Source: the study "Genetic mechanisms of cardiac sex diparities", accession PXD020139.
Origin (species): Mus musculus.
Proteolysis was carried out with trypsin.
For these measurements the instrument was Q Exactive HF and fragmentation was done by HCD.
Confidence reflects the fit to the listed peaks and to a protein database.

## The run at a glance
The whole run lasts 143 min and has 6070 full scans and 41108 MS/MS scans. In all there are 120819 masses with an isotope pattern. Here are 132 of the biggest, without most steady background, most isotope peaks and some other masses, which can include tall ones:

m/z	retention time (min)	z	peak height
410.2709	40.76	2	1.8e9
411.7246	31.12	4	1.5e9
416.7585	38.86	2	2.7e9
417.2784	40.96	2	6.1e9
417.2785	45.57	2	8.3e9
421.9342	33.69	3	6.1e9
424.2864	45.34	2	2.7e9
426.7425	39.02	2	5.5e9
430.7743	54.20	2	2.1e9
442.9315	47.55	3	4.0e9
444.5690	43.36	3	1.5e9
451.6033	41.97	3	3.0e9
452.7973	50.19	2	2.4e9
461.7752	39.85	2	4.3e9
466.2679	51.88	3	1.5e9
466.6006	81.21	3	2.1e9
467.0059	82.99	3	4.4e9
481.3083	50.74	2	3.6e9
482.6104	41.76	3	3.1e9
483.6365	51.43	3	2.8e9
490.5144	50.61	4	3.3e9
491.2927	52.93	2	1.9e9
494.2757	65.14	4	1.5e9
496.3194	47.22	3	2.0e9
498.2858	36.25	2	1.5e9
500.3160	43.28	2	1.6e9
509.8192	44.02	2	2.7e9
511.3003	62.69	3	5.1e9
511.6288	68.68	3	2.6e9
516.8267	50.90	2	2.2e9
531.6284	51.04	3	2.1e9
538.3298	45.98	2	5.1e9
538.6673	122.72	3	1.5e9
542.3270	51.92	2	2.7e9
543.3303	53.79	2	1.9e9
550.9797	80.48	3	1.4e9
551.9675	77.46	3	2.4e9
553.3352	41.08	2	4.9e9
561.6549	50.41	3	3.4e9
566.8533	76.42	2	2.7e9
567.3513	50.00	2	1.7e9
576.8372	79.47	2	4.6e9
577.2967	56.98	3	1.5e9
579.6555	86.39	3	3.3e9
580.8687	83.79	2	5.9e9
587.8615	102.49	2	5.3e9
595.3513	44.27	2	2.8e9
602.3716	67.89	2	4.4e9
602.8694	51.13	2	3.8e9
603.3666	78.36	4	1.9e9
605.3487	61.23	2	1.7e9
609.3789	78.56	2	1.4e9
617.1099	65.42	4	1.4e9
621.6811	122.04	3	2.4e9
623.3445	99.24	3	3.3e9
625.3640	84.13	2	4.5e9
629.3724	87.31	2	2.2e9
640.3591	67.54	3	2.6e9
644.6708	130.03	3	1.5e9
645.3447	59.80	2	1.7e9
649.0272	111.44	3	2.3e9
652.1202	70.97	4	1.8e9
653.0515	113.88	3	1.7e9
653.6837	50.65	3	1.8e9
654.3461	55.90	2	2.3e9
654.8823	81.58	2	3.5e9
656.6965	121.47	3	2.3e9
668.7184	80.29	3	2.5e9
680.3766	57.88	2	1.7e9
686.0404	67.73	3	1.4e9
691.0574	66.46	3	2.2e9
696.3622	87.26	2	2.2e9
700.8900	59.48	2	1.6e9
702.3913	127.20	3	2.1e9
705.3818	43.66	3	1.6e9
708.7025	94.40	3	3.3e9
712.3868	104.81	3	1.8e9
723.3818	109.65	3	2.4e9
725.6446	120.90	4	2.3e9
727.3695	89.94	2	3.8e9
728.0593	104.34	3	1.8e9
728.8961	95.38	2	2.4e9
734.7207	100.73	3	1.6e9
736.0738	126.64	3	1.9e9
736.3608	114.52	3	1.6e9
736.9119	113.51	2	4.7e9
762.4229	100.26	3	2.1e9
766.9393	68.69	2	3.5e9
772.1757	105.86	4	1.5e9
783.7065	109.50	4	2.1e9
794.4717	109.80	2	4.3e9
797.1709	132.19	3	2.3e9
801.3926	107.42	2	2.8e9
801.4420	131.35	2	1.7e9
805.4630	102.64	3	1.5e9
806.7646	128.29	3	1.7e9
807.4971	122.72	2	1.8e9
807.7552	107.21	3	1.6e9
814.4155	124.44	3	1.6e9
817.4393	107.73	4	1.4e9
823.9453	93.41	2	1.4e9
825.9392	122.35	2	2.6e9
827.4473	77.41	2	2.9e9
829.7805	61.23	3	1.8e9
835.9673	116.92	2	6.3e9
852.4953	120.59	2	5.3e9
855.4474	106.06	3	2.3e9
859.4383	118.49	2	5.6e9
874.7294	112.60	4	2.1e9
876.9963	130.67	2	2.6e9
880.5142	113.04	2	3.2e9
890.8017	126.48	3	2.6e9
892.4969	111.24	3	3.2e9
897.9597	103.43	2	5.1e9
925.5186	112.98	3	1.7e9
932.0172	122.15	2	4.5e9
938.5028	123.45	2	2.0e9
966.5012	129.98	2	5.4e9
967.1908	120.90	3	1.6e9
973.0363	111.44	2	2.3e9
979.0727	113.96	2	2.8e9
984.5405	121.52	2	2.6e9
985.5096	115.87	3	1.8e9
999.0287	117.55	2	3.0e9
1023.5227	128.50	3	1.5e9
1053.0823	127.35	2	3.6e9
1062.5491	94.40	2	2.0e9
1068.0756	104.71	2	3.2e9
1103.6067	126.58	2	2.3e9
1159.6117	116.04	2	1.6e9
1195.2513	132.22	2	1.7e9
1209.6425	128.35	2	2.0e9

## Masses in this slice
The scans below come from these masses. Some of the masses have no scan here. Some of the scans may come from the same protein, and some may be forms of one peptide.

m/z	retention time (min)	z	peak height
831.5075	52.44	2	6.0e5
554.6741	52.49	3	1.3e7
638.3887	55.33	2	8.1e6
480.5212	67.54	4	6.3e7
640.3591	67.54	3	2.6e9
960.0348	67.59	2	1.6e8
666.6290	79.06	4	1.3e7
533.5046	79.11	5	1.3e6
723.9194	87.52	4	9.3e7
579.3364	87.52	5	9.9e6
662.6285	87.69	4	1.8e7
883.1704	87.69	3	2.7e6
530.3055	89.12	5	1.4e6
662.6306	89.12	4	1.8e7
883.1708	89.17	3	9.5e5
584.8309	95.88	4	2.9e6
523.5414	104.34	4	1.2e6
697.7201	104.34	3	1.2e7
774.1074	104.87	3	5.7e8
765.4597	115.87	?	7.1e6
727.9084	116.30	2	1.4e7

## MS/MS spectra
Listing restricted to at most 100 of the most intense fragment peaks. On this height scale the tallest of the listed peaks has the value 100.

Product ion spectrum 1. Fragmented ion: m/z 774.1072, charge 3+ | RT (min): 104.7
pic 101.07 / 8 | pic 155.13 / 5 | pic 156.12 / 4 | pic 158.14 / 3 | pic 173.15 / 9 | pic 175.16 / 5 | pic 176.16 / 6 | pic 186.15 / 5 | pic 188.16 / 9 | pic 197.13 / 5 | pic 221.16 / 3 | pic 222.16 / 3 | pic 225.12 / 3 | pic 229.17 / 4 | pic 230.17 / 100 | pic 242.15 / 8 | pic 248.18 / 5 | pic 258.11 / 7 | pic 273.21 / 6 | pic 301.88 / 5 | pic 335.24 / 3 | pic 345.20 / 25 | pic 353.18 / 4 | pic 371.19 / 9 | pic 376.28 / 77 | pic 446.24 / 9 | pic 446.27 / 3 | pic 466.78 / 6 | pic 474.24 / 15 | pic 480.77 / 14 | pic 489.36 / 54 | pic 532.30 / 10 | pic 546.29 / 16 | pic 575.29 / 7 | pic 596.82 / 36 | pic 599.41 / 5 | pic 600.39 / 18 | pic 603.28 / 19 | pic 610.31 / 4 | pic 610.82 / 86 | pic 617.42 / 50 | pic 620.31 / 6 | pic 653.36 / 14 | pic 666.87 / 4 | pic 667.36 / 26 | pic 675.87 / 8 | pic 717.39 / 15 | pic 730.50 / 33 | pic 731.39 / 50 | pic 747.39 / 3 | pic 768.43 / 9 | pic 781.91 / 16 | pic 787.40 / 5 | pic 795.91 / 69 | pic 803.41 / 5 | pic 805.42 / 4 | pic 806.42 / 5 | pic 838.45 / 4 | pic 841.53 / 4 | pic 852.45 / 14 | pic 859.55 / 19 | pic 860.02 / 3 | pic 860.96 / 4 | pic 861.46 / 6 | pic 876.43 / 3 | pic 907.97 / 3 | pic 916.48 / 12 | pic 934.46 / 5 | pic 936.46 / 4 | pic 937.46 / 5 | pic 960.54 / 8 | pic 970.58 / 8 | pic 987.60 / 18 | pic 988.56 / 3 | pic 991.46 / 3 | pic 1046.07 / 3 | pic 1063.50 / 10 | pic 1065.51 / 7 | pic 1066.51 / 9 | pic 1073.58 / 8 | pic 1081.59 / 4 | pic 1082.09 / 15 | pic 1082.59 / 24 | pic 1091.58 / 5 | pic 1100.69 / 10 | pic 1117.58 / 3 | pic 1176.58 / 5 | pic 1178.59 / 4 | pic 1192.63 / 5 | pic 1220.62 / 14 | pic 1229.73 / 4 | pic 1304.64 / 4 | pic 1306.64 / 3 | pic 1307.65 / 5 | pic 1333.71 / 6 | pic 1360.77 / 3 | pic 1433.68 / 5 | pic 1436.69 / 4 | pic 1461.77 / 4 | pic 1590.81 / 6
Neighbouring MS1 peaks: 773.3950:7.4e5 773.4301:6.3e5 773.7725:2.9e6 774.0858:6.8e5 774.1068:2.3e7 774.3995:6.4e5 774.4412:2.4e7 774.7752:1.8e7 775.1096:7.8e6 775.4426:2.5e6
Possible identities:
* (+229.16)-DEEK(+229.16)MELQEIQLK(+229.16): 0.50
* (+229.16)-DEEK(+229.16)MEIQEIQLK(+229.16): 0.50
The I/L forms fit the peaks equally well.
Peak labels (first sequence): {"intact tag": 230.17, "b6²⁺": 610.82, "y1": 376.28, "b9²⁺": 795.91, "y2": 489.36, "b8²⁺": 731.39, "y3": 617.42, "y4": 730.50, "b7²⁺": 667.36, "b1": 345.20, "y5": 859.55, "b3": 603.28, "y3-NH3": 600.39, "y6": 987.60, "b5²⁺": 546.29, "b2": 474.24, "b4²⁺": 480.77, "b6": 1220.62, "b10²⁺": 852.45, "b11²⁺": 916.48, "y7": 1100.69, "a2": 446.24, "int(ELQ)": 371.19, "p-NH3³⁺": 768.43, "int(LQ)": 242.15, "b4": 960.54, "y6-NH3": 970.58, "imm. Q": 101.07, "a3": 575.29, "int(QE)": 258.11, "b9": 1590.81, "b7": 1333.71, "b5": 1091.58, "y3-H2O": 599.41, "b9-NH3²⁺": 787.40, "a6": 1192.63, "b8": 1461.77, "int(ELQ-H2O)": 353.18, "y8": 1229.73, "y5-H2O": 841.53, "y12²⁺": 988.56, "y9": 1360.77, "int(EEK(+229.16)M)": 747.39, "b11-NH3²⁺": 907.97}

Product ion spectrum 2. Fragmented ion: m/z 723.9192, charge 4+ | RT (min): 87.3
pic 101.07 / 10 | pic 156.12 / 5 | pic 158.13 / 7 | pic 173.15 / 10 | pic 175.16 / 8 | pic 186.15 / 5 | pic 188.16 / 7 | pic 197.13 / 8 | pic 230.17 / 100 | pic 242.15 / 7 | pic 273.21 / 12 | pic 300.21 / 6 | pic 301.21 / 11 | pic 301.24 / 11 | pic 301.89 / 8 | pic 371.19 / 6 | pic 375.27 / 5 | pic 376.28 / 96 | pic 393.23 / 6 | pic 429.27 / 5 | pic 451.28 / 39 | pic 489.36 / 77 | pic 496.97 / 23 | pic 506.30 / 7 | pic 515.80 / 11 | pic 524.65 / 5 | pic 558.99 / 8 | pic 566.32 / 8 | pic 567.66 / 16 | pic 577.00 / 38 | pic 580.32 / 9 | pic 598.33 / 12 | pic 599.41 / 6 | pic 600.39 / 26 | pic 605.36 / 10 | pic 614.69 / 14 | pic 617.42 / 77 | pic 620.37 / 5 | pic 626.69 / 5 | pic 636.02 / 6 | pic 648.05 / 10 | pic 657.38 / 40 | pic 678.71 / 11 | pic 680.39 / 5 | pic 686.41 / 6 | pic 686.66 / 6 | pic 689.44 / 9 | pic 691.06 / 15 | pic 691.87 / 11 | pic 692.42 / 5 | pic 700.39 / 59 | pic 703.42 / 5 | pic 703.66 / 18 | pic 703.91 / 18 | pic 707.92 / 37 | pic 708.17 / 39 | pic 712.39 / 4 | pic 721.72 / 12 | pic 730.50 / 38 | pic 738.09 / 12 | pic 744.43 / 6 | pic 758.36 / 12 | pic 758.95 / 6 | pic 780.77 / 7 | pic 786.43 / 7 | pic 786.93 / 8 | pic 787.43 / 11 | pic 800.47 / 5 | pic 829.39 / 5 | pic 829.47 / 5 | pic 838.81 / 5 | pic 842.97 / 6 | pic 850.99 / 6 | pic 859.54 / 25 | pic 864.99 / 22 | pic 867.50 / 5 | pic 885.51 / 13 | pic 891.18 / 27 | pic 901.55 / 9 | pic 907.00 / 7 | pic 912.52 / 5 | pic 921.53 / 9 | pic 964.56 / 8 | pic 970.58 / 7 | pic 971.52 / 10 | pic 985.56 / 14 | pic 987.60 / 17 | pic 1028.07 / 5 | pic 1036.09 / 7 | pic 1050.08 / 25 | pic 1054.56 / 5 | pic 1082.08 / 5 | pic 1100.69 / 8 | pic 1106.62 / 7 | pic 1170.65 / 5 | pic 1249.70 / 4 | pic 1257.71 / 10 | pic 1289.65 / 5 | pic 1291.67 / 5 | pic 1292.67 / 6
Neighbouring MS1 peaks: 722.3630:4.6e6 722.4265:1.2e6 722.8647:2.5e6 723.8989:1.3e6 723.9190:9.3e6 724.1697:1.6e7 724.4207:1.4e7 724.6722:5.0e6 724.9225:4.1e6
Possible identities:
* (+229.16)-AQK(+229.16)DEEK(+229.16)M(+15.99)EIQEIQLK(+229.16): 0.99
Peak labels: {"intact tag": 230.17, "y1": 376.28, "y2": 489.36, "y3": 617.42, "b4²⁺": 451.28, "p-CH4SO⁴⁺ 13C": 708.17, "y4": 730.50, "p-CH4SO⁴⁺": 707.92, "y3-NH3": 600.39, "y5": 859.54, "y6": 987.60, "b9³⁺": 598.33, "b12³⁺": 721.72, "a1": 273.21, "b1": 301.21, "b11³⁺": 678.71, "b5²⁺": 515.80, "imm. Q": 101.07, "b6²⁺": 580.32, "b4": 901.55, "y7": 1100.69, "b7³⁺": 506.30, "y6-NH3": 970.58, "b10³⁺": 636.02, "y3-H2O": 599.41, "int(EIQ)": 371.19, "b7²⁺": 758.95, "b2": 429.27, "b12²⁺": 1082.08}

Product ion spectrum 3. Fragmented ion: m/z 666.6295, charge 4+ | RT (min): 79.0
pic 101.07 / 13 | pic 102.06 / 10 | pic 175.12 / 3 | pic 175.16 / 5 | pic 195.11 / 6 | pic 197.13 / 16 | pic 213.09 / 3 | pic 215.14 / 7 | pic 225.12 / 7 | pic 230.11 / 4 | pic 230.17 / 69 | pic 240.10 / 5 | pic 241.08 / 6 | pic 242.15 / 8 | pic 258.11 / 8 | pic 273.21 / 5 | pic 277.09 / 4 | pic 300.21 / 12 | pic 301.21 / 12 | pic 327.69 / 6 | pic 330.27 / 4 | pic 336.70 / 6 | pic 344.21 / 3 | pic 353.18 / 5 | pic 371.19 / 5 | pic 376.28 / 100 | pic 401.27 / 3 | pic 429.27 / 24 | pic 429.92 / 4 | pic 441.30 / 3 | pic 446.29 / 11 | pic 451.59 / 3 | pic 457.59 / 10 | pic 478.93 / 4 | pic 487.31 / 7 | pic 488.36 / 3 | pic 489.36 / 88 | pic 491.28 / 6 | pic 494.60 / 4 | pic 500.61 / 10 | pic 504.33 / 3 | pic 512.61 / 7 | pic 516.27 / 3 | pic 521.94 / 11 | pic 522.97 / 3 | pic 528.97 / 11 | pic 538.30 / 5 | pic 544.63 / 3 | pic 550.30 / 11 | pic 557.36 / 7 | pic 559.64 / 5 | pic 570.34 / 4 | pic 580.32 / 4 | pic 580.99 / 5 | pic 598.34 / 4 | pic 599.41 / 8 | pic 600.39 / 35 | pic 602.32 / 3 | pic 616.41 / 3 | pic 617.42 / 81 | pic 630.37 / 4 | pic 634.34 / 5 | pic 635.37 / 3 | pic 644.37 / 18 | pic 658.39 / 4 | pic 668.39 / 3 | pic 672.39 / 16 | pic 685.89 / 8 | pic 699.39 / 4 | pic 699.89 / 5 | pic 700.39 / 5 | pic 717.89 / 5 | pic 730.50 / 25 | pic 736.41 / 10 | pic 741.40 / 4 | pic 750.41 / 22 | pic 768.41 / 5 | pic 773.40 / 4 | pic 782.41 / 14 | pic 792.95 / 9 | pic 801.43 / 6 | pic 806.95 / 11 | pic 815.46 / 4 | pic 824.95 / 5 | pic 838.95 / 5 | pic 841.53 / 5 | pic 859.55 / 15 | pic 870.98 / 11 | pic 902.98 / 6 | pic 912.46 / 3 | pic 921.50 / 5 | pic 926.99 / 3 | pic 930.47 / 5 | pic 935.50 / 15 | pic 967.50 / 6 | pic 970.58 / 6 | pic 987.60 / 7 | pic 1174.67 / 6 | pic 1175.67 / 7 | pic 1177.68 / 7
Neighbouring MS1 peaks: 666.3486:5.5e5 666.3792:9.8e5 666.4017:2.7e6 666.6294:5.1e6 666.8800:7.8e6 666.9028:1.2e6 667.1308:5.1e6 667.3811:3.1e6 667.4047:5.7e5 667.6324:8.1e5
Relative to scan 2, the neutral mass is about 229.16 Da lighter. Shared peaks include scan 2's y1, y2, y3, y4, y5 and y6. Moved by the same mass, divided by the ion's charge: scan 2's b4 to 672.39, b4²⁺ to 336.70, b7²⁺ to 644.37, b7³⁺ to 429.92, b9³⁺ to 521.94.
Possible identities:
* AQK(+229.16)DEEK(+229.16)M(+15.99)EIQEIQLK(+229.16): 0.99
Peak labels: {"y1": 376.28, "y2": 489.36, "y3": 617.42, "intact tag": 230.17, "y3-NH3": 600.39, "y4": 730.50, "b7²⁺": 644.37, "b4": 672.39, "y5": 859.55, "b9²⁺": 782.41, "imm. Q": 101.07, "b9³⁺": 521.94, "imm. E": 102.06, "int(IQ)": 242.15, "int(QE)": 258.11, "y3-H2O": 599.41, "y6": 987.60, "b3": 557.36, "int(EK(+229.16))": 487.31, "b12²⁺": 967.50, "b11²⁺": 902.98, "b4²⁺": 336.70, "y6-NH3": 970.58, "b5": 801.43, "b4-H2O²⁺": 327.69, "b10²⁺": 838.95, "b6": 930.47, "int(EIQ-H2O)": 353.18, "int(EIQ)": 371.19, "y5-H2O": 841.53, "int(EK(+229.16)M(+15.99))": 634.34, "b10³⁺": 559.64, "b8²⁺": 717.89, "int(QE-H2O)": 240.10, "b7³⁺": 429.92, "int(M(+15.99)E)": 277.09, "b9-H2O²⁺": 773.40, "b8³⁺": 478.93, "int(QE-CO)": 230.11, "b6-H2O": 912.46, "b11³⁺": 602.32, "b7-H2O²⁺": 635.37}

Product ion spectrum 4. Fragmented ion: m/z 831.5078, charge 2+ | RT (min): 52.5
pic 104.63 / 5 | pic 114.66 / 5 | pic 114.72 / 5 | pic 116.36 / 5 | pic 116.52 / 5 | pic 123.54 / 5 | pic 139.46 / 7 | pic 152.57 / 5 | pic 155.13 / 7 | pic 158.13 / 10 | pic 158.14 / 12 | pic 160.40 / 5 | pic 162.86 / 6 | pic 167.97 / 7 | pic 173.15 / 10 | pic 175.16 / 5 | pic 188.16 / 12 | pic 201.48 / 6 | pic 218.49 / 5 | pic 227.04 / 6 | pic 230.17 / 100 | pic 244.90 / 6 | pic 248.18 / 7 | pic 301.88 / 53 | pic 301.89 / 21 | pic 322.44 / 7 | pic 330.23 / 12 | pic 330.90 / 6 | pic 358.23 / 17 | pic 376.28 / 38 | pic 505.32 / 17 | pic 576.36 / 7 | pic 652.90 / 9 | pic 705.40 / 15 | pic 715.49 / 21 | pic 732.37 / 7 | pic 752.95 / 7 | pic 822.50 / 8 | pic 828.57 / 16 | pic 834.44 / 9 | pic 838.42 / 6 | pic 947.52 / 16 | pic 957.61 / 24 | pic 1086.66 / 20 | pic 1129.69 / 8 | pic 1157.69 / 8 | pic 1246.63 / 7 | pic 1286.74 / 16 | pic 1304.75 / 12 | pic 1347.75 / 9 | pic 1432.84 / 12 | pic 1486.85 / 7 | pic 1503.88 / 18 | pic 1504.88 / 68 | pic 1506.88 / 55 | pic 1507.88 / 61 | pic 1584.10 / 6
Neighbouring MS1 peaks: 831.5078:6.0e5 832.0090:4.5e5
Possible identities:
* (+229.16)-QK(+229.16)LEEAEK(+229.16): 0.99
Peak labels: {"intact tag": 230.17, "y1": 376.28, "b4": 957.61, "b2": 715.49, "b5": 1086.66, "y2": 505.32, "b1": 358.23, "b3": 828.57, "b7": 1286.74, "y6": 947.52, "y4": 705.40, "a1": 330.23, "y5": 834.44, "y7²⁺": 652.90, "p-H2O²⁺": 822.50, "b6": 1157.69, "a6": 1129.69, "y3": 576.36}

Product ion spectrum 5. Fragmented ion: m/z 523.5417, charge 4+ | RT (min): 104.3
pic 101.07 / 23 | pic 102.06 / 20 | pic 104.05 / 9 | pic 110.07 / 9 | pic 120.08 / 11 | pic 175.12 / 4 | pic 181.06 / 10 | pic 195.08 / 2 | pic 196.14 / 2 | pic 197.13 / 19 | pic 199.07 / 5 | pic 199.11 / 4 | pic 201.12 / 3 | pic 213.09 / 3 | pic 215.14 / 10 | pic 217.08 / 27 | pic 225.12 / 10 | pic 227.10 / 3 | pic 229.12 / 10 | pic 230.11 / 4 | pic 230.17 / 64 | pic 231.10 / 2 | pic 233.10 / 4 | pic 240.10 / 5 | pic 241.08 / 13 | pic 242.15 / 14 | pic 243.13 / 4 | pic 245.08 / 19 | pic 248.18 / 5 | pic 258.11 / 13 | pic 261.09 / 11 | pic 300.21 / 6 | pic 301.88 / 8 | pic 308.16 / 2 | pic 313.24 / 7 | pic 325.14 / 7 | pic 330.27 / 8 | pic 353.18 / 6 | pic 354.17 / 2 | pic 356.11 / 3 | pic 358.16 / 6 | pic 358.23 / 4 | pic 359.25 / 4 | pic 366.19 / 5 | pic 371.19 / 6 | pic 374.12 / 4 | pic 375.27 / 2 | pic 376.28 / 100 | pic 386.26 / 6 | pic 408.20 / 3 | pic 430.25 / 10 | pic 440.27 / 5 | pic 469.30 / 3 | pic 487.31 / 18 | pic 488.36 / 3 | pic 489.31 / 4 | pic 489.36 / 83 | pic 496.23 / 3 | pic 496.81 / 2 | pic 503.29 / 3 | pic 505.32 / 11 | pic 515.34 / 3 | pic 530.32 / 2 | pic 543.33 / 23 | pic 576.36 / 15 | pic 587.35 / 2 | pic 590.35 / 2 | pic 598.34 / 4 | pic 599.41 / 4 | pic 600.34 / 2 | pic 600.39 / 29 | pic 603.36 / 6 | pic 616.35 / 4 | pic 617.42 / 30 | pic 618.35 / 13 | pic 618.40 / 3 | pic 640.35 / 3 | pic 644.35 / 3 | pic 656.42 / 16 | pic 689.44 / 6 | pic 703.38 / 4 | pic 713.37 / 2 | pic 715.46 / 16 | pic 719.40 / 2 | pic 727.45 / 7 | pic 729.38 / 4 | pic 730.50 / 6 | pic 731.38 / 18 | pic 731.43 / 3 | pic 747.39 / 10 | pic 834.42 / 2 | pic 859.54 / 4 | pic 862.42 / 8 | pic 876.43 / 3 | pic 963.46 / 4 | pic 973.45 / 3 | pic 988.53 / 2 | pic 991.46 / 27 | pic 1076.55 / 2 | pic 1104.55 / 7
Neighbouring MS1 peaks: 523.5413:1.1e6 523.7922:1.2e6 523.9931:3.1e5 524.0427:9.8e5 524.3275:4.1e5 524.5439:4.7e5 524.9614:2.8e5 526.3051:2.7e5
Possible identities:
* DEEK(+229.16)MELQEIQLK(+229.16): 0.50
* DEEK(+229.16)MEIQEIQLK(+229.16): 0.50
The I/L forms fit the peaks equally well.
Peak labels (first sequence): {"y1": 376.28, "y2": 489.36, "intact tag": 230.17, "y3": 617.42, "y3-NH3": 600.39, "b6": 991.46, "a2": 217.08, "imm. Q": 101.07, "imm. E": 102.06, "b2": 245.08, "b4": 731.38, "int(EK(+229.16)M)": 618.35, "int(EEK(+229.16)M)": 747.39, "imm. M": 104.05, "b5": 862.42, "b7": 1104.55, "y4": 730.50, "int(ELQ)": 371.19, "int(ELQ-H2O)": 353.18, "b4²⁺": 366.19, "a6": 963.46, "a4": 703.38, "y5": 859.54, "int(EEK(+229.16)-H2O)": 598.34, "int(EEK(+229.16))": 616.35, "y1-NH3": 359.25, "y3-H2O": 599.41, "b3": 374.12, "b6-H2O": 973.45, "int(K(+229.16)MEL)": 731.43, "b6²⁺": 496.23, "b3-H2O": 356.11, "b4-H2O": 713.37, "a7": 1076.55, "a5": 834.42, "int(EK(+229.16)M-H2O)": 600.34}

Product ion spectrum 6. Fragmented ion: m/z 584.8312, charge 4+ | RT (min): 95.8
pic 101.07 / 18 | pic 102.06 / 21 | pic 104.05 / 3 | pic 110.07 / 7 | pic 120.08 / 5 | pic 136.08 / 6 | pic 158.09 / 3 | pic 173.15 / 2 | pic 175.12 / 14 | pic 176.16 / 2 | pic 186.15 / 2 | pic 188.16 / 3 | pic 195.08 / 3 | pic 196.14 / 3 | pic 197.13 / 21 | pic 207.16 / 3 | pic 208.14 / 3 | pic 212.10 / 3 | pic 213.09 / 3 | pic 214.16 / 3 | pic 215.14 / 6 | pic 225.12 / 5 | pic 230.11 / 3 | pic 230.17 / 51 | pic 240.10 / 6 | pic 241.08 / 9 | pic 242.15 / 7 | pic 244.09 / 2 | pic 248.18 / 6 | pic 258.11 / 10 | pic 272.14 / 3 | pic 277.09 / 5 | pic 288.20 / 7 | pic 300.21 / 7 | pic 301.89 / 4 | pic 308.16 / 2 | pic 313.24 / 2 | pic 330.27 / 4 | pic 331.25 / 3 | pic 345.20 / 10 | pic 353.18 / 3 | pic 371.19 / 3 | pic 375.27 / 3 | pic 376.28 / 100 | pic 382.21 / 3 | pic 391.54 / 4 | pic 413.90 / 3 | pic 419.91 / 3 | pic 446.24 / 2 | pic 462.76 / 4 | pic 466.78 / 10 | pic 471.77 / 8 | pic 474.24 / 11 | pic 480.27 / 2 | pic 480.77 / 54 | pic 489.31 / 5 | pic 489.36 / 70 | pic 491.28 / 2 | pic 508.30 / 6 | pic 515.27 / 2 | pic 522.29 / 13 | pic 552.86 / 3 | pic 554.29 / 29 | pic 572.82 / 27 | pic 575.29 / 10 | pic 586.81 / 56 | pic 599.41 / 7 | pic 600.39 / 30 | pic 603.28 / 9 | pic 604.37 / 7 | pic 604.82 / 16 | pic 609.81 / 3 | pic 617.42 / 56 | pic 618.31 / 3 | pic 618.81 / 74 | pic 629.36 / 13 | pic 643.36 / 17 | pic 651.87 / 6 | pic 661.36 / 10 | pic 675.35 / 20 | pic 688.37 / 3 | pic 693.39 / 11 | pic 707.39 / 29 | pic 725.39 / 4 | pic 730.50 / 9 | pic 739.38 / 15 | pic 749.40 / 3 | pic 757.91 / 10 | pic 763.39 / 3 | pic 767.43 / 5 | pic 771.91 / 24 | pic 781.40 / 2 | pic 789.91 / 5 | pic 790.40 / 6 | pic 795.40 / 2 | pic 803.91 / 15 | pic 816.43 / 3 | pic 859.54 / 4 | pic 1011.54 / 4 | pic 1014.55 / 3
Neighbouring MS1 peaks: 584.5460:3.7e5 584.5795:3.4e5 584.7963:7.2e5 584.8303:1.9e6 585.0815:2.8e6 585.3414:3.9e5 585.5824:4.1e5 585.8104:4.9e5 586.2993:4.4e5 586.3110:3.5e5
Possible identities:
* (+229.16)-DEEK(+229.16)M(+15.99)ELQEIQLK(+229.16): 0.50
* (+229.16)-DEEK(+229.16)M(+15.99)EIQEIQLK(+229.16): 0.50
The I/L forms fit the peaks equally well.
Peak labels (first sequence): {"y1": 376.28, "b6²⁺": 618.81, "y2": 489.36, "y3": 617.42, "b4²⁺": 480.77, "intact tag": 230.17, "y3-NH3": 600.39, "b5²⁺": 554.29, "imm. E": 102.06, "b7²⁺": 675.35, "imm. Q": 101.07, "b9²⁺": 803.91, "b8²⁺": 739.38, "b2": 474.24, "int(QE)": 258.11, "b1": 345.20, "a3": 575.29, "y4": 730.50, "b3": 603.28, "b4-H2O²⁺": 471.77, "y3-H2O": 599.41, "int(LQ)": 242.15, "int(QE-H2O)": 240.10, "int(M(+15.99)E)": 277.09, "y5": 859.54, "int(QE-CO)": 230.11, "int(LQ-CO)": 214.16, "imm. M": 104.05, "b6-H2O²⁺": 609.81, "int(ELQ-H2O)": 353.18, "int(ELQ)": 371.19, "a2": 446.24, "b9-NH3²⁺": 795.40}

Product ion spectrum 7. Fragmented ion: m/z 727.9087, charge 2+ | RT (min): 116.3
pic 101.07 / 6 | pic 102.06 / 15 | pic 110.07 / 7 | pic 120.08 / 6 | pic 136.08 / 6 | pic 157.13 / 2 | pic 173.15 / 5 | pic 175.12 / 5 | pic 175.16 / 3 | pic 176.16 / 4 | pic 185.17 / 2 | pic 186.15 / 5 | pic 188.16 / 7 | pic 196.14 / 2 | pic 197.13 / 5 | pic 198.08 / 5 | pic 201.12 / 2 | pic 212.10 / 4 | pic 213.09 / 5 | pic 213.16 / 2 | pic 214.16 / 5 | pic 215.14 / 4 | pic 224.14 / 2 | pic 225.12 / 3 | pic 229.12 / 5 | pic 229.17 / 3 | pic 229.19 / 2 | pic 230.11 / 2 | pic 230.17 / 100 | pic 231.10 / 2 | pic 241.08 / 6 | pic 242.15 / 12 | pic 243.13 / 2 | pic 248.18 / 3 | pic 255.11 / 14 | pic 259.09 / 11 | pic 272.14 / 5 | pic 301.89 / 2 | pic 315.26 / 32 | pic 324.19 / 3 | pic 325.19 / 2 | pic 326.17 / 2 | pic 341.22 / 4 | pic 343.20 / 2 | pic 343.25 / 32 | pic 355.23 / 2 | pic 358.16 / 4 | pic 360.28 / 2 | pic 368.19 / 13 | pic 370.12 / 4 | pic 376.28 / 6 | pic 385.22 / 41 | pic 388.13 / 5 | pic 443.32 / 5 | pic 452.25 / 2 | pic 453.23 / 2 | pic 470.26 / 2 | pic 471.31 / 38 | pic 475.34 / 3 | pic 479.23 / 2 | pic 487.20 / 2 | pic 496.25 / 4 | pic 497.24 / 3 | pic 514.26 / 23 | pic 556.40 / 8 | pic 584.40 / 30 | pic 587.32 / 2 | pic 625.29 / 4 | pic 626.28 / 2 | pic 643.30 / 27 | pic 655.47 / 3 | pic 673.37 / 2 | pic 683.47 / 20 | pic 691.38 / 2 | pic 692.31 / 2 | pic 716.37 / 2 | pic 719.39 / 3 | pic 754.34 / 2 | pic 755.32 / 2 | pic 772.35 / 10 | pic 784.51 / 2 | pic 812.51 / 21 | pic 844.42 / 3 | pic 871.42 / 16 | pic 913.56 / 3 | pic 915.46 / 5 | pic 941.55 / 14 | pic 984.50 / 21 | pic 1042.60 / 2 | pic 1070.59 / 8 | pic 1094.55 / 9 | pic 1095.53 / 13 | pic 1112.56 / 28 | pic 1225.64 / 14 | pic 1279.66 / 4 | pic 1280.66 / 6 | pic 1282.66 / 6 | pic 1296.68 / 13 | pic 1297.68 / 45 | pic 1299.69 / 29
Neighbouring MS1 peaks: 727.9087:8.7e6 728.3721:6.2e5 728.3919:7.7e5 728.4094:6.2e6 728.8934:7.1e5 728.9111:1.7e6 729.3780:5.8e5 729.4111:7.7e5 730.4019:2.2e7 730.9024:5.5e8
Possible identities:
* (+229.16)-IQLVEEELD(-18.01)R: 0.90
Peak labels: {"intact tag": 230.17, "y3": 385.22, "b2": 471.31, "a1": 315.26, "b1": 343.25, "b3": 584.40, "y9": 1112.56, "y5": 643.30, "y4": 514.26, "b5": 812.51, "y8": 984.50, "b4": 683.47, "y7": 871.42, "imm. E": 102.06, "y2-NH3": 255.11, "b6": 941.55, "y3-NH3": 368.19, "y9-NH3": 1095.53, "int(QL)": 242.15, "int(EE)": 259.09, "y6": 772.35, "y9-H2O": 1094.55, "b7": 1070.59, "a3": 556.40, "imm. Q": 101.07, "int(EE-H2O)": 241.08, "y2": 272.14, "y1": 175.12, "a2": 443.32, "int(VE)": 229.12, "int(EEE)": 388.13, "int(QL-CO)": 214.16, "int(EEE-H2O)": 370.12, "int(QLV)": 341.22, "y4-H2O": 496.25, "y5-H2O": 625.29, "int(EL-CO)": 215.14, "int(VEE)": 358.16, "y4-NH3": 497.24, "int(EL-H2O)": 225.12, "a6": 913.56, "a4": 655.47, "p-NH3²⁺": 719.39, "a5": 784.51, "y6-H2O": 754.34, "a7": 1042.60, "int(EE-CO)": 231.10, "int(EL)": 243.13, "y6-NH3": 755.32, "int(VEEE)": 487.20, "int(VE-CO)": 201.12, "y5-NH3": 626.28, "int(LV)": 213.16, "int(QLVE)": 470.26, "int(LV-CO)": 185.17}

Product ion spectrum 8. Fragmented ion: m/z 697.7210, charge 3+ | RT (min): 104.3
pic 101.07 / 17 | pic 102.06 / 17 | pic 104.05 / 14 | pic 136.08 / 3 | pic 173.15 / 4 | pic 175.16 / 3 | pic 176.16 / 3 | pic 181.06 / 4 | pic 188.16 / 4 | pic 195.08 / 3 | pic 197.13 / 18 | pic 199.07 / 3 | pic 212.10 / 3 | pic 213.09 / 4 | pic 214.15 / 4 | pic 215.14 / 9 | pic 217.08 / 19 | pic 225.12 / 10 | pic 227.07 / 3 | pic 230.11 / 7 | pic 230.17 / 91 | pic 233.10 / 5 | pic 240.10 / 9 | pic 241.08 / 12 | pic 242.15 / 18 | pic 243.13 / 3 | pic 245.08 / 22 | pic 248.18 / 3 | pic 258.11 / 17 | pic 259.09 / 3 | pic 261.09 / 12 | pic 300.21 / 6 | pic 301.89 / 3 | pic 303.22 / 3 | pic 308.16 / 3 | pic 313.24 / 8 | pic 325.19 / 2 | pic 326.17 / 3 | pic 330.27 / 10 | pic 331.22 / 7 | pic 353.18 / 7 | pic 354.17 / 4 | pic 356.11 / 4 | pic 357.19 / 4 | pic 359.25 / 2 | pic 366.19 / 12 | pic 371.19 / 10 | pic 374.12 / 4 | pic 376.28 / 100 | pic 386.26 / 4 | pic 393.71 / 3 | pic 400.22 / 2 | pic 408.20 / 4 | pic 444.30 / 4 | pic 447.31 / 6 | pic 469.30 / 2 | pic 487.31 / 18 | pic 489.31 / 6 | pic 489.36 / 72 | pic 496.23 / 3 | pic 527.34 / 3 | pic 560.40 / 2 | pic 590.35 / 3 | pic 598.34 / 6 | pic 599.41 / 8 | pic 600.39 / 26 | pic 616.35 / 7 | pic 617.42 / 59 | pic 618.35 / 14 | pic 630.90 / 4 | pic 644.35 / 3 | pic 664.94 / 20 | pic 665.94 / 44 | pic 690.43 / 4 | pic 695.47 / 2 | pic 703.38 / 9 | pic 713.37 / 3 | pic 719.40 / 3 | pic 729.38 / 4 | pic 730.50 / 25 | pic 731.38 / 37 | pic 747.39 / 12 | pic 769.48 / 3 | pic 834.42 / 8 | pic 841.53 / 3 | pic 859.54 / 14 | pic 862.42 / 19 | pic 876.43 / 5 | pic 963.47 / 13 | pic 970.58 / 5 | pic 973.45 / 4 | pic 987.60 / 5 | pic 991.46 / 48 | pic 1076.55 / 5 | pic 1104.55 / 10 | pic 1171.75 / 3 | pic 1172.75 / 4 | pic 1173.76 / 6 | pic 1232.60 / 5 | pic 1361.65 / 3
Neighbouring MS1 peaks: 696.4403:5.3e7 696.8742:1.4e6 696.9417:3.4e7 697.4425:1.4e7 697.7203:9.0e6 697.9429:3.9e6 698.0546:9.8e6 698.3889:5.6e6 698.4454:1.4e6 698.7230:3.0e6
Possible identities:
* DEEK(+229.16)MELQEIQLK(+229.16): 0.50
* DEEK(+229.16)MEIQEIQLK(+229.16): 0.50
The I/L forms fit the peaks equally well.
Peak labels (first sequence): {"y1": 376.28, "intact tag": 230.17, "y2": 489.36, "y3": 617.42, "b6": 991.46, "b4": 731.38, "y3-NH3": 600.39, "y4": 730.50, "b2": 245.08, "b5": 862.42, "a2": 217.08, "int(EK(+229.16))": 487.31, "int(LQ)": 242.15, "imm. E": 102.06, "int(QE)": 258.11, "imm. Q": 101.07, "y5": 859.54, "imm. M": 104.05, "int(EK(+229.16)M)": 618.35, "a6": 963.47, "int(EEK(+229.16)M)": 747.39, "int(ME)": 261.09, "int(EE-H2O)": 241.08, "b4²⁺": 366.19, "int(ELQ)": 371.19, "b7": 1104.55, "int(EL-H2O)": 225.12, "int(EL-CO)": 215.14, "int(QE-H2O)": 240.10, "a4": 703.38, "y3-H2O": 599.41, "a5": 834.42, "int(ELQ-H2O)": 353.18, "int(QE-CO)": 230.11, "int(EEK(+229.16))": 616.35, "int(EEK(+229.16)-H2O)": 598.34, "int(K(+229.16)M)": 489.31, "y6": 987.60, "a7": 1076.55, "int(ME-CO)": 233.10, "y6-NH3": 970.58, "b8": 1232.60, "b3-H2O": 356.11, "b3": 374.12, "b4-H2O²⁺": 357.19, "int(LQ-CO)": 214.15, "b6-H2O": 973.45, "b9": 1361.65, "int(EE)": 259.09, "b2-H2O": 227.07, "y5-H2O": 841.53, "int(EL)": 243.13, "b4-H2O": 713.37, "b6²⁺": 496.23, "y1-NH3": 359.25, "int(EK(+229.16)-H2O)": 469.30}

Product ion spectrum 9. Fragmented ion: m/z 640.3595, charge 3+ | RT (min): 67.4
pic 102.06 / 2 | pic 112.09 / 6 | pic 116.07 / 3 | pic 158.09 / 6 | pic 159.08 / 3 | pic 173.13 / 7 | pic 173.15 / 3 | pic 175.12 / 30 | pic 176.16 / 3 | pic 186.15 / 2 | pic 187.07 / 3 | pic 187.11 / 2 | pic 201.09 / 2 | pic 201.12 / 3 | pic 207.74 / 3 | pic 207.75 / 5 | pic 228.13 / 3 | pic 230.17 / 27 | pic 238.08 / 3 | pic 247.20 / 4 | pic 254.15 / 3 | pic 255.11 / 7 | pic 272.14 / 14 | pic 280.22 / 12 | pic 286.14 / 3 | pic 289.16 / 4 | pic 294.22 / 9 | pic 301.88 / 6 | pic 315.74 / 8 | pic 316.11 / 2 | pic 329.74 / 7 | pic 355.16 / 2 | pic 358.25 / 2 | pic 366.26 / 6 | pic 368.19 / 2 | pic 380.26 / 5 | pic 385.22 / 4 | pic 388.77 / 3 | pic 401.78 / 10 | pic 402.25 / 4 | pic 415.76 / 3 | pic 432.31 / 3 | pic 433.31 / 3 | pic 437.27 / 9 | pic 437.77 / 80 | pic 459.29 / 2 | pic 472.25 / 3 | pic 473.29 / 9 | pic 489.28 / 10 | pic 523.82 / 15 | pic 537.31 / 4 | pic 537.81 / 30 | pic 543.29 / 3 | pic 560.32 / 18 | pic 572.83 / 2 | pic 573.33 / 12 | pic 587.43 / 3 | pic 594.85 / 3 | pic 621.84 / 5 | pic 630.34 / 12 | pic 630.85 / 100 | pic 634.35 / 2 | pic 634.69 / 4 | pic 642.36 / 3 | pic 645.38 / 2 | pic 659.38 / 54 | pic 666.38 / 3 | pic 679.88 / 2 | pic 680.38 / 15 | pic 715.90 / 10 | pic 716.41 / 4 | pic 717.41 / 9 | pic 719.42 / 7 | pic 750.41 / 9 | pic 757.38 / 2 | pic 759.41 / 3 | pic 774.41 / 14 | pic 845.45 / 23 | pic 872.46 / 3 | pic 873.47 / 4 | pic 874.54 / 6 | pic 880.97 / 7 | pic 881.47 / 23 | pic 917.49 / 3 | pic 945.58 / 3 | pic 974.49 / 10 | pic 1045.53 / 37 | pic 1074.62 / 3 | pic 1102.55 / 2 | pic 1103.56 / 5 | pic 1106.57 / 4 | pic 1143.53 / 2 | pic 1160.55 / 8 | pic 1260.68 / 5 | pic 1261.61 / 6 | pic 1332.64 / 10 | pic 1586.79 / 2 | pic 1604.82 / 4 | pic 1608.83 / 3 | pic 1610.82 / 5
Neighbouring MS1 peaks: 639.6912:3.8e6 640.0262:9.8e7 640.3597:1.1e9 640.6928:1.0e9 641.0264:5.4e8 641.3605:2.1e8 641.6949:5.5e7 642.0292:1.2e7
Possible identities:
* (+229.16)-K(+229.16)ATDAEADVASLNR: 0.99
Peak labels: {"b8²⁺": 630.85, "b4²⁺": 437.77, "y6": 659.38, "y10": 1045.53, "y1": 175.12, "b6²⁺": 537.81, "intact tag": 230.17, "y8": 845.45, "y5": 560.32, "b9²⁺": 680.38, "y2-NH3": 272.14, "y7": 774.41, "b7²⁺": 573.33, "y4": 489.28, "y9": 974.49, "b10²⁺": 715.90, "y13": 1332.64, "b5²⁺": 473.29, "b1²⁺": 294.22, "b11-H2O²⁺": 750.41, "y11": 1160.55, "int(SL-CO)": 173.13, "b2²⁺": 329.74, "y12": 1261.61, "b4": 874.54, "y1-NH3": 158.09, "imm. R-NH3": 112.09, "b8": 1260.68, "b8-H2O²⁺": 621.84, "b3²⁺": 380.26, "y3": 402.25, "y2": 289.16, "p-NH3³⁺": 634.69, "y3-NH3": 385.22, "int(ADV)": 286.14, "b1": 587.43, "y4-NH3": 472.25, "b6": 1074.62, "y5-NH3": 543.29, "int(DA)": 187.07, "int(SL)": 201.12, "b5": 945.58, "y6-NH3": 642.36, "int(LN)": 228.13, "b11²⁺": 759.41, "int(AS)": 159.08, "y7-NH3": 757.38, "int(AE)": 201.09, "p-H2O³⁺": 634.35, "int(DAE)": 316.11, "y11-NH3": 1143.53, "imm. E": 102.06}

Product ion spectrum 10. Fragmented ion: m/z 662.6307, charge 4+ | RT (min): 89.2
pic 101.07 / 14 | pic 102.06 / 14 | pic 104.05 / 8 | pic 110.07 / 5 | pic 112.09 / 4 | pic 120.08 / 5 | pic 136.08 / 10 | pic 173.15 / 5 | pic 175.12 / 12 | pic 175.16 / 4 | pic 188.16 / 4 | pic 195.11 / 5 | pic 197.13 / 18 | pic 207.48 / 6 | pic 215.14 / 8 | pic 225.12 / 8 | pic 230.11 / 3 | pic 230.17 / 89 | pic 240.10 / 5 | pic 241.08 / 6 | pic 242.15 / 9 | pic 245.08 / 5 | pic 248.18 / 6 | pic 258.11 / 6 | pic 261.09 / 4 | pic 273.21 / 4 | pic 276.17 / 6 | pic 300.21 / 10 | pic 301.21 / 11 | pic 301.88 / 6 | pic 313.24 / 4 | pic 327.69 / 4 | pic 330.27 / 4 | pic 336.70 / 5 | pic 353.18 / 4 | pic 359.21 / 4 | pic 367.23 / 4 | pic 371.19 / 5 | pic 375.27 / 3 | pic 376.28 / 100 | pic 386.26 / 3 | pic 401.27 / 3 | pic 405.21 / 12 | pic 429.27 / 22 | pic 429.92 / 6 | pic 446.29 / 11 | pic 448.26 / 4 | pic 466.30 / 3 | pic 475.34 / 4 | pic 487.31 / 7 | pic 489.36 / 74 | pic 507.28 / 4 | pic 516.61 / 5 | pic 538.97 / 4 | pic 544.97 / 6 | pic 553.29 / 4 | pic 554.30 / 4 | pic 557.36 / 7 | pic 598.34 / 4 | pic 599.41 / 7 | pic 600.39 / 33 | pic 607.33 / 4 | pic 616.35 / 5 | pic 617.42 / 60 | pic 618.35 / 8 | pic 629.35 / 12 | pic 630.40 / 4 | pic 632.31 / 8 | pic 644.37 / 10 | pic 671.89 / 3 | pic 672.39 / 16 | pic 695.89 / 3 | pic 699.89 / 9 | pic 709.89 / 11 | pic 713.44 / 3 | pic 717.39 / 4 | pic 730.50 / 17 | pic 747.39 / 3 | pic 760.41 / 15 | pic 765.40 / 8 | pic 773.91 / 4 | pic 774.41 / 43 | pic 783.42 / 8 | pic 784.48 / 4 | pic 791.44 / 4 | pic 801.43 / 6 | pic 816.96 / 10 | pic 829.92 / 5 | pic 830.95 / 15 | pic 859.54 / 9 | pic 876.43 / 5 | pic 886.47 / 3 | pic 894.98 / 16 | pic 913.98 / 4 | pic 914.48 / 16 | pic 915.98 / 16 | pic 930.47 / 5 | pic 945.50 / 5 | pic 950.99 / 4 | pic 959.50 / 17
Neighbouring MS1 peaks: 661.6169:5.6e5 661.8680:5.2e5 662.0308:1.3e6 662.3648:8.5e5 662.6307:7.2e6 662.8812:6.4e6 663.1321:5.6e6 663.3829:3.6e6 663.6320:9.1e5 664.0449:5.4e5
Compared with scan 3, this peptide measures about 16.00 Da lighter. Recurring here: that scan's b6, b7²⁺, b7³⁺, y1, y2, y3, y4 and y5. Shifted by that mass, divided by the ion's charge: that scan's b8²⁺ to 709.89, b9²⁺ to 774.41, b9³⁺ to 516.61, b10²⁺ to 830.95, b10³⁺ to 554.30.
Possible identities:
* AQK(+229.16)DEEK(+229.16)MEIQEIQLK(+229.16): 0.99
Peak labels: {"y1": 376.28, "intact tag": 230.17, "y2": 489.36, "y3": 617.42, "b9²⁺": 774.41, "y3-NH3": 600.39, "y4": 730.50, "b12²⁺": 959.50, "b11²⁺": 894.98, "b4": 672.39, "b10²⁺": 830.95, "imm. E": 102.06, "imm. Q": 101.07, "b8²⁺": 709.89, "b7²⁺": 644.37, "int(IQ)": 242.15, "y5": 859.54, "b9-H2O²⁺": 765.40, "imm. M": 104.05, "int(EK(+229.16)M)": 618.35, "b5-H2O": 783.42, "int(EK(+229.16))": 487.31, "b3": 557.36, "y3-H2O": 599.41, "int(QE)": 258.11, "b5": 801.43, "b7³⁺": 429.92, "int(EEK(+229.16))": 616.35, "b4²⁺": 336.70, "b9³⁺": 516.61, "int(EIQ)": 371.19, "int(DE)": 245.08, "int(QE-H2O)": 240.10, "b6": 930.47, "b4-H2O²⁺": 327.69, "b12-NH3²⁺": 950.99, "int(EIQ-H2O)": 353.18, "b10³⁺": 554.30, "int(EEK(+229.16)-H2O)": 598.34, "int(ME)": 261.09, "b11-NH3²⁺": 886.47, "int(QE-CO)": 230.11, "int(EEK(+229.16)M)": 747.39}

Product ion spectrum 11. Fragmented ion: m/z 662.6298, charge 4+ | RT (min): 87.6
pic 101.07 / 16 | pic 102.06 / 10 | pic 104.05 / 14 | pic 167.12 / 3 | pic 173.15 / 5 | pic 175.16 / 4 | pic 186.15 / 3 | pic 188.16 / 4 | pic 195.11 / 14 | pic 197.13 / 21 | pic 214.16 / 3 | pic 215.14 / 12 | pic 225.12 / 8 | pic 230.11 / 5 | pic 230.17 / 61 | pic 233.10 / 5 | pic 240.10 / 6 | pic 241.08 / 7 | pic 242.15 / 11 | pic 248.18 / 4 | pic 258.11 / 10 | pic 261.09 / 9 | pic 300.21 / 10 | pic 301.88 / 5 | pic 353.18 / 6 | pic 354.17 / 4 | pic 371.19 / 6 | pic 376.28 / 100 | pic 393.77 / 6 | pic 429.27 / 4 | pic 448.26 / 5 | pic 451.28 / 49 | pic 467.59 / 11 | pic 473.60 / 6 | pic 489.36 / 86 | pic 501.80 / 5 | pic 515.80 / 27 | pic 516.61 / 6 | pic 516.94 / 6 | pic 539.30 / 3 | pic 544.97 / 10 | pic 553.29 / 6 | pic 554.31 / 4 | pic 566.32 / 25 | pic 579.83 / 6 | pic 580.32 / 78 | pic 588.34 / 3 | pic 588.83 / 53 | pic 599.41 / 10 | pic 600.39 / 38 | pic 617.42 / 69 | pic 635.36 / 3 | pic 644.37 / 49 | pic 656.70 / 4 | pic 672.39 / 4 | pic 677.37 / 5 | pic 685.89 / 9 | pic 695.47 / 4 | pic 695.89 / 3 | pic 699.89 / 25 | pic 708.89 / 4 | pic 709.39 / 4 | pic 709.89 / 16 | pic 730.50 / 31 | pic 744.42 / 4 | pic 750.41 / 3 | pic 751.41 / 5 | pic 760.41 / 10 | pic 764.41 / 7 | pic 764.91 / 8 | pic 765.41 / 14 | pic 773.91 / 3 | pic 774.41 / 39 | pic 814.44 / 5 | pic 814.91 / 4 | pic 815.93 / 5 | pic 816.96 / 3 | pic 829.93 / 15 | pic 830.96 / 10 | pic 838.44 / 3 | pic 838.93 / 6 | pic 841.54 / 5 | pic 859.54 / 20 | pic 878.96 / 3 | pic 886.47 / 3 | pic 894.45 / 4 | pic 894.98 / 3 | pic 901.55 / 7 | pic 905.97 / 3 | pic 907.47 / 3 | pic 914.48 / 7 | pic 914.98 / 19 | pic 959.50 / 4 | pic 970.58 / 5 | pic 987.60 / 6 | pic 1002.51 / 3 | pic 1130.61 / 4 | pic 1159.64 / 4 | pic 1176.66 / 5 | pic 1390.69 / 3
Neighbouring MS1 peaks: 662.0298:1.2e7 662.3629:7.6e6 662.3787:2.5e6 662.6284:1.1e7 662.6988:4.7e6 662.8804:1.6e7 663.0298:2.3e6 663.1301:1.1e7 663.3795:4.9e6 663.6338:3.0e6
Same precursor as scan 10, but 2 min earlier. Recurring here: that scan's b10³⁺, b11²⁺, b12²⁺, y1, y2, y3, y4 and y5.
Possible identities:
* AQK(+229.16)DEEK(+229.16)MEIQEIQLK(+229.16): 0.99
Peak labels: {"y1": 376.28, "y2": 489.36, "y3": 617.42, "intact tag": 230.17, "b7²⁺": 644.37, "b9²⁺": 774.41, "y3-NH3": 600.39, "y4": 730.50, "y5": 859.54, "imm. Q": 101.07, "b8²⁺": 709.89, "imm. M": 104.05, "b9-H2O²⁺": 765.41, "int(IQ)": 242.15, "b10²⁺": 830.96, "imm. E": 102.06, "int(QE)": 258.11, "y3-H2O": 599.41, "int(ME)": 261.09, "int(QE-H2O)": 240.10, "int(EIQ-H2O)": 353.18, "b8³⁺": 473.60, "b9³⁺ 13C": 516.94, "int(EIQ)": 371.19, "b9³⁺": 516.61, "y6": 987.60, "y5-H2O": 841.54, "int(QE-CO)": 230.11, "y6-NH3": 970.58, "int(ME-CO)": 233.10, "b10³⁺": 554.31, "b4": 672.39, "b12²⁺": 959.50, "b7-H2O²⁺": 635.36, "b11²⁺": 894.98, "b11-NH3²⁺": 886.47, "int(IQ-CO)": 214.16}

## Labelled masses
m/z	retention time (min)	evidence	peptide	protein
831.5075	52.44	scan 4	(+229.16)-QK(+229.16)LEEAEK(+229.16)	Tpm1 (or a close relative)
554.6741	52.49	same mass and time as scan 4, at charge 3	(+229.16)-QK(+229.16)LEEAEK(+229.16)	Tpm1 (or a close relative)
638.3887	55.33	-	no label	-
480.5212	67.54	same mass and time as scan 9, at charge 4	(+229.16)-K(+229.16)ATDAEADVASLNR	Tpm1 (or a close relative)
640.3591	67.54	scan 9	(+229.16)-K(+229.16)ATDAEADVASLNR	Tpm1 (or a close relative)
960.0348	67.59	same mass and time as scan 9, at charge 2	(+229.16)-K(+229.16)ATDAEADVASLNR	Tpm1 (or a close relative)
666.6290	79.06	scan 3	AQK(+229.16)DEEK(+229.16)M(+15.99)EIQEIQLK(+229.16)	Tpm1
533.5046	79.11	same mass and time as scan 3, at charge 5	AQK(+229.16)DEEK(+229.16)M(+15.99)EIQEIQLK(+229.16)	Tpm1
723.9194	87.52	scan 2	(+229.16)-AQK(+229.16)DEEK(+229.16)M(+15.99)EIQEIQLK(+229.16)	Tpm1
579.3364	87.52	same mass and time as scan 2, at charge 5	(+229.16)-AQK(+229.16)DEEK(+229.16)M(+15.99)EIQEIQLK(+229.16)	Tpm1
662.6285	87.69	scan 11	AQK(+229.16)DEEK(+229.16)MEIQEIQLK(+229.16)	Tpm1
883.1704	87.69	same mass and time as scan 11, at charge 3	AQK(+229.16)DEEK(+229.16)MEIQEIQLK(+229.16)	Tpm1
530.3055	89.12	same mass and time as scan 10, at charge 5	AQK(+229.16)DEEK(+229.16)MEIQEIQLK(+229.16)	Tpm1
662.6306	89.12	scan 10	AQK(+229.16)DEEK(+229.16)MEIQEIQLK(+229.16)	Tpm1
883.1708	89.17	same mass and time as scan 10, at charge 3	AQK(+229.16)DEEK(+229.16)MEIQEIQLK(+229.16)	Tpm1
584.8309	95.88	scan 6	(+229.16)-DEEK(+229.16)M(+15.99)ELQEIQLK(+229.16) (I or L uncertain)	Tpm1 (or a close relative)
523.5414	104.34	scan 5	DEEK(+229.16)MELQEIQLK(+229.16) (I or L uncertain)	Tpm1 (or a close relative)
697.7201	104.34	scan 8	DEEK(+229.16)MELQEIQLK(+229.16) (I or L uncertain)	Tpm1 (or a close relative)
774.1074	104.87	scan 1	(+229.16)-DEEK(+229.16)MELQEIQLK(+229.16) (I or L uncertain)	Tpm1 (or a close relative)
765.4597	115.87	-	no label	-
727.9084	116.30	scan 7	(+229.16)-IQLVEEELD(-18.01)R	Tpm1 (or a close relative)

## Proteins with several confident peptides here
- Scans 1, 2, 3, 4, 5, 6, 7, 8, 9, 10 and 11: 5 peptides of Tropomyosin alpha-1 chain (Tpm1, P58771). These scans cover residues 77-90, 92-101, 111-118 and 134-149 of its 284 residues. 4 of the peptides could also come from a close relative.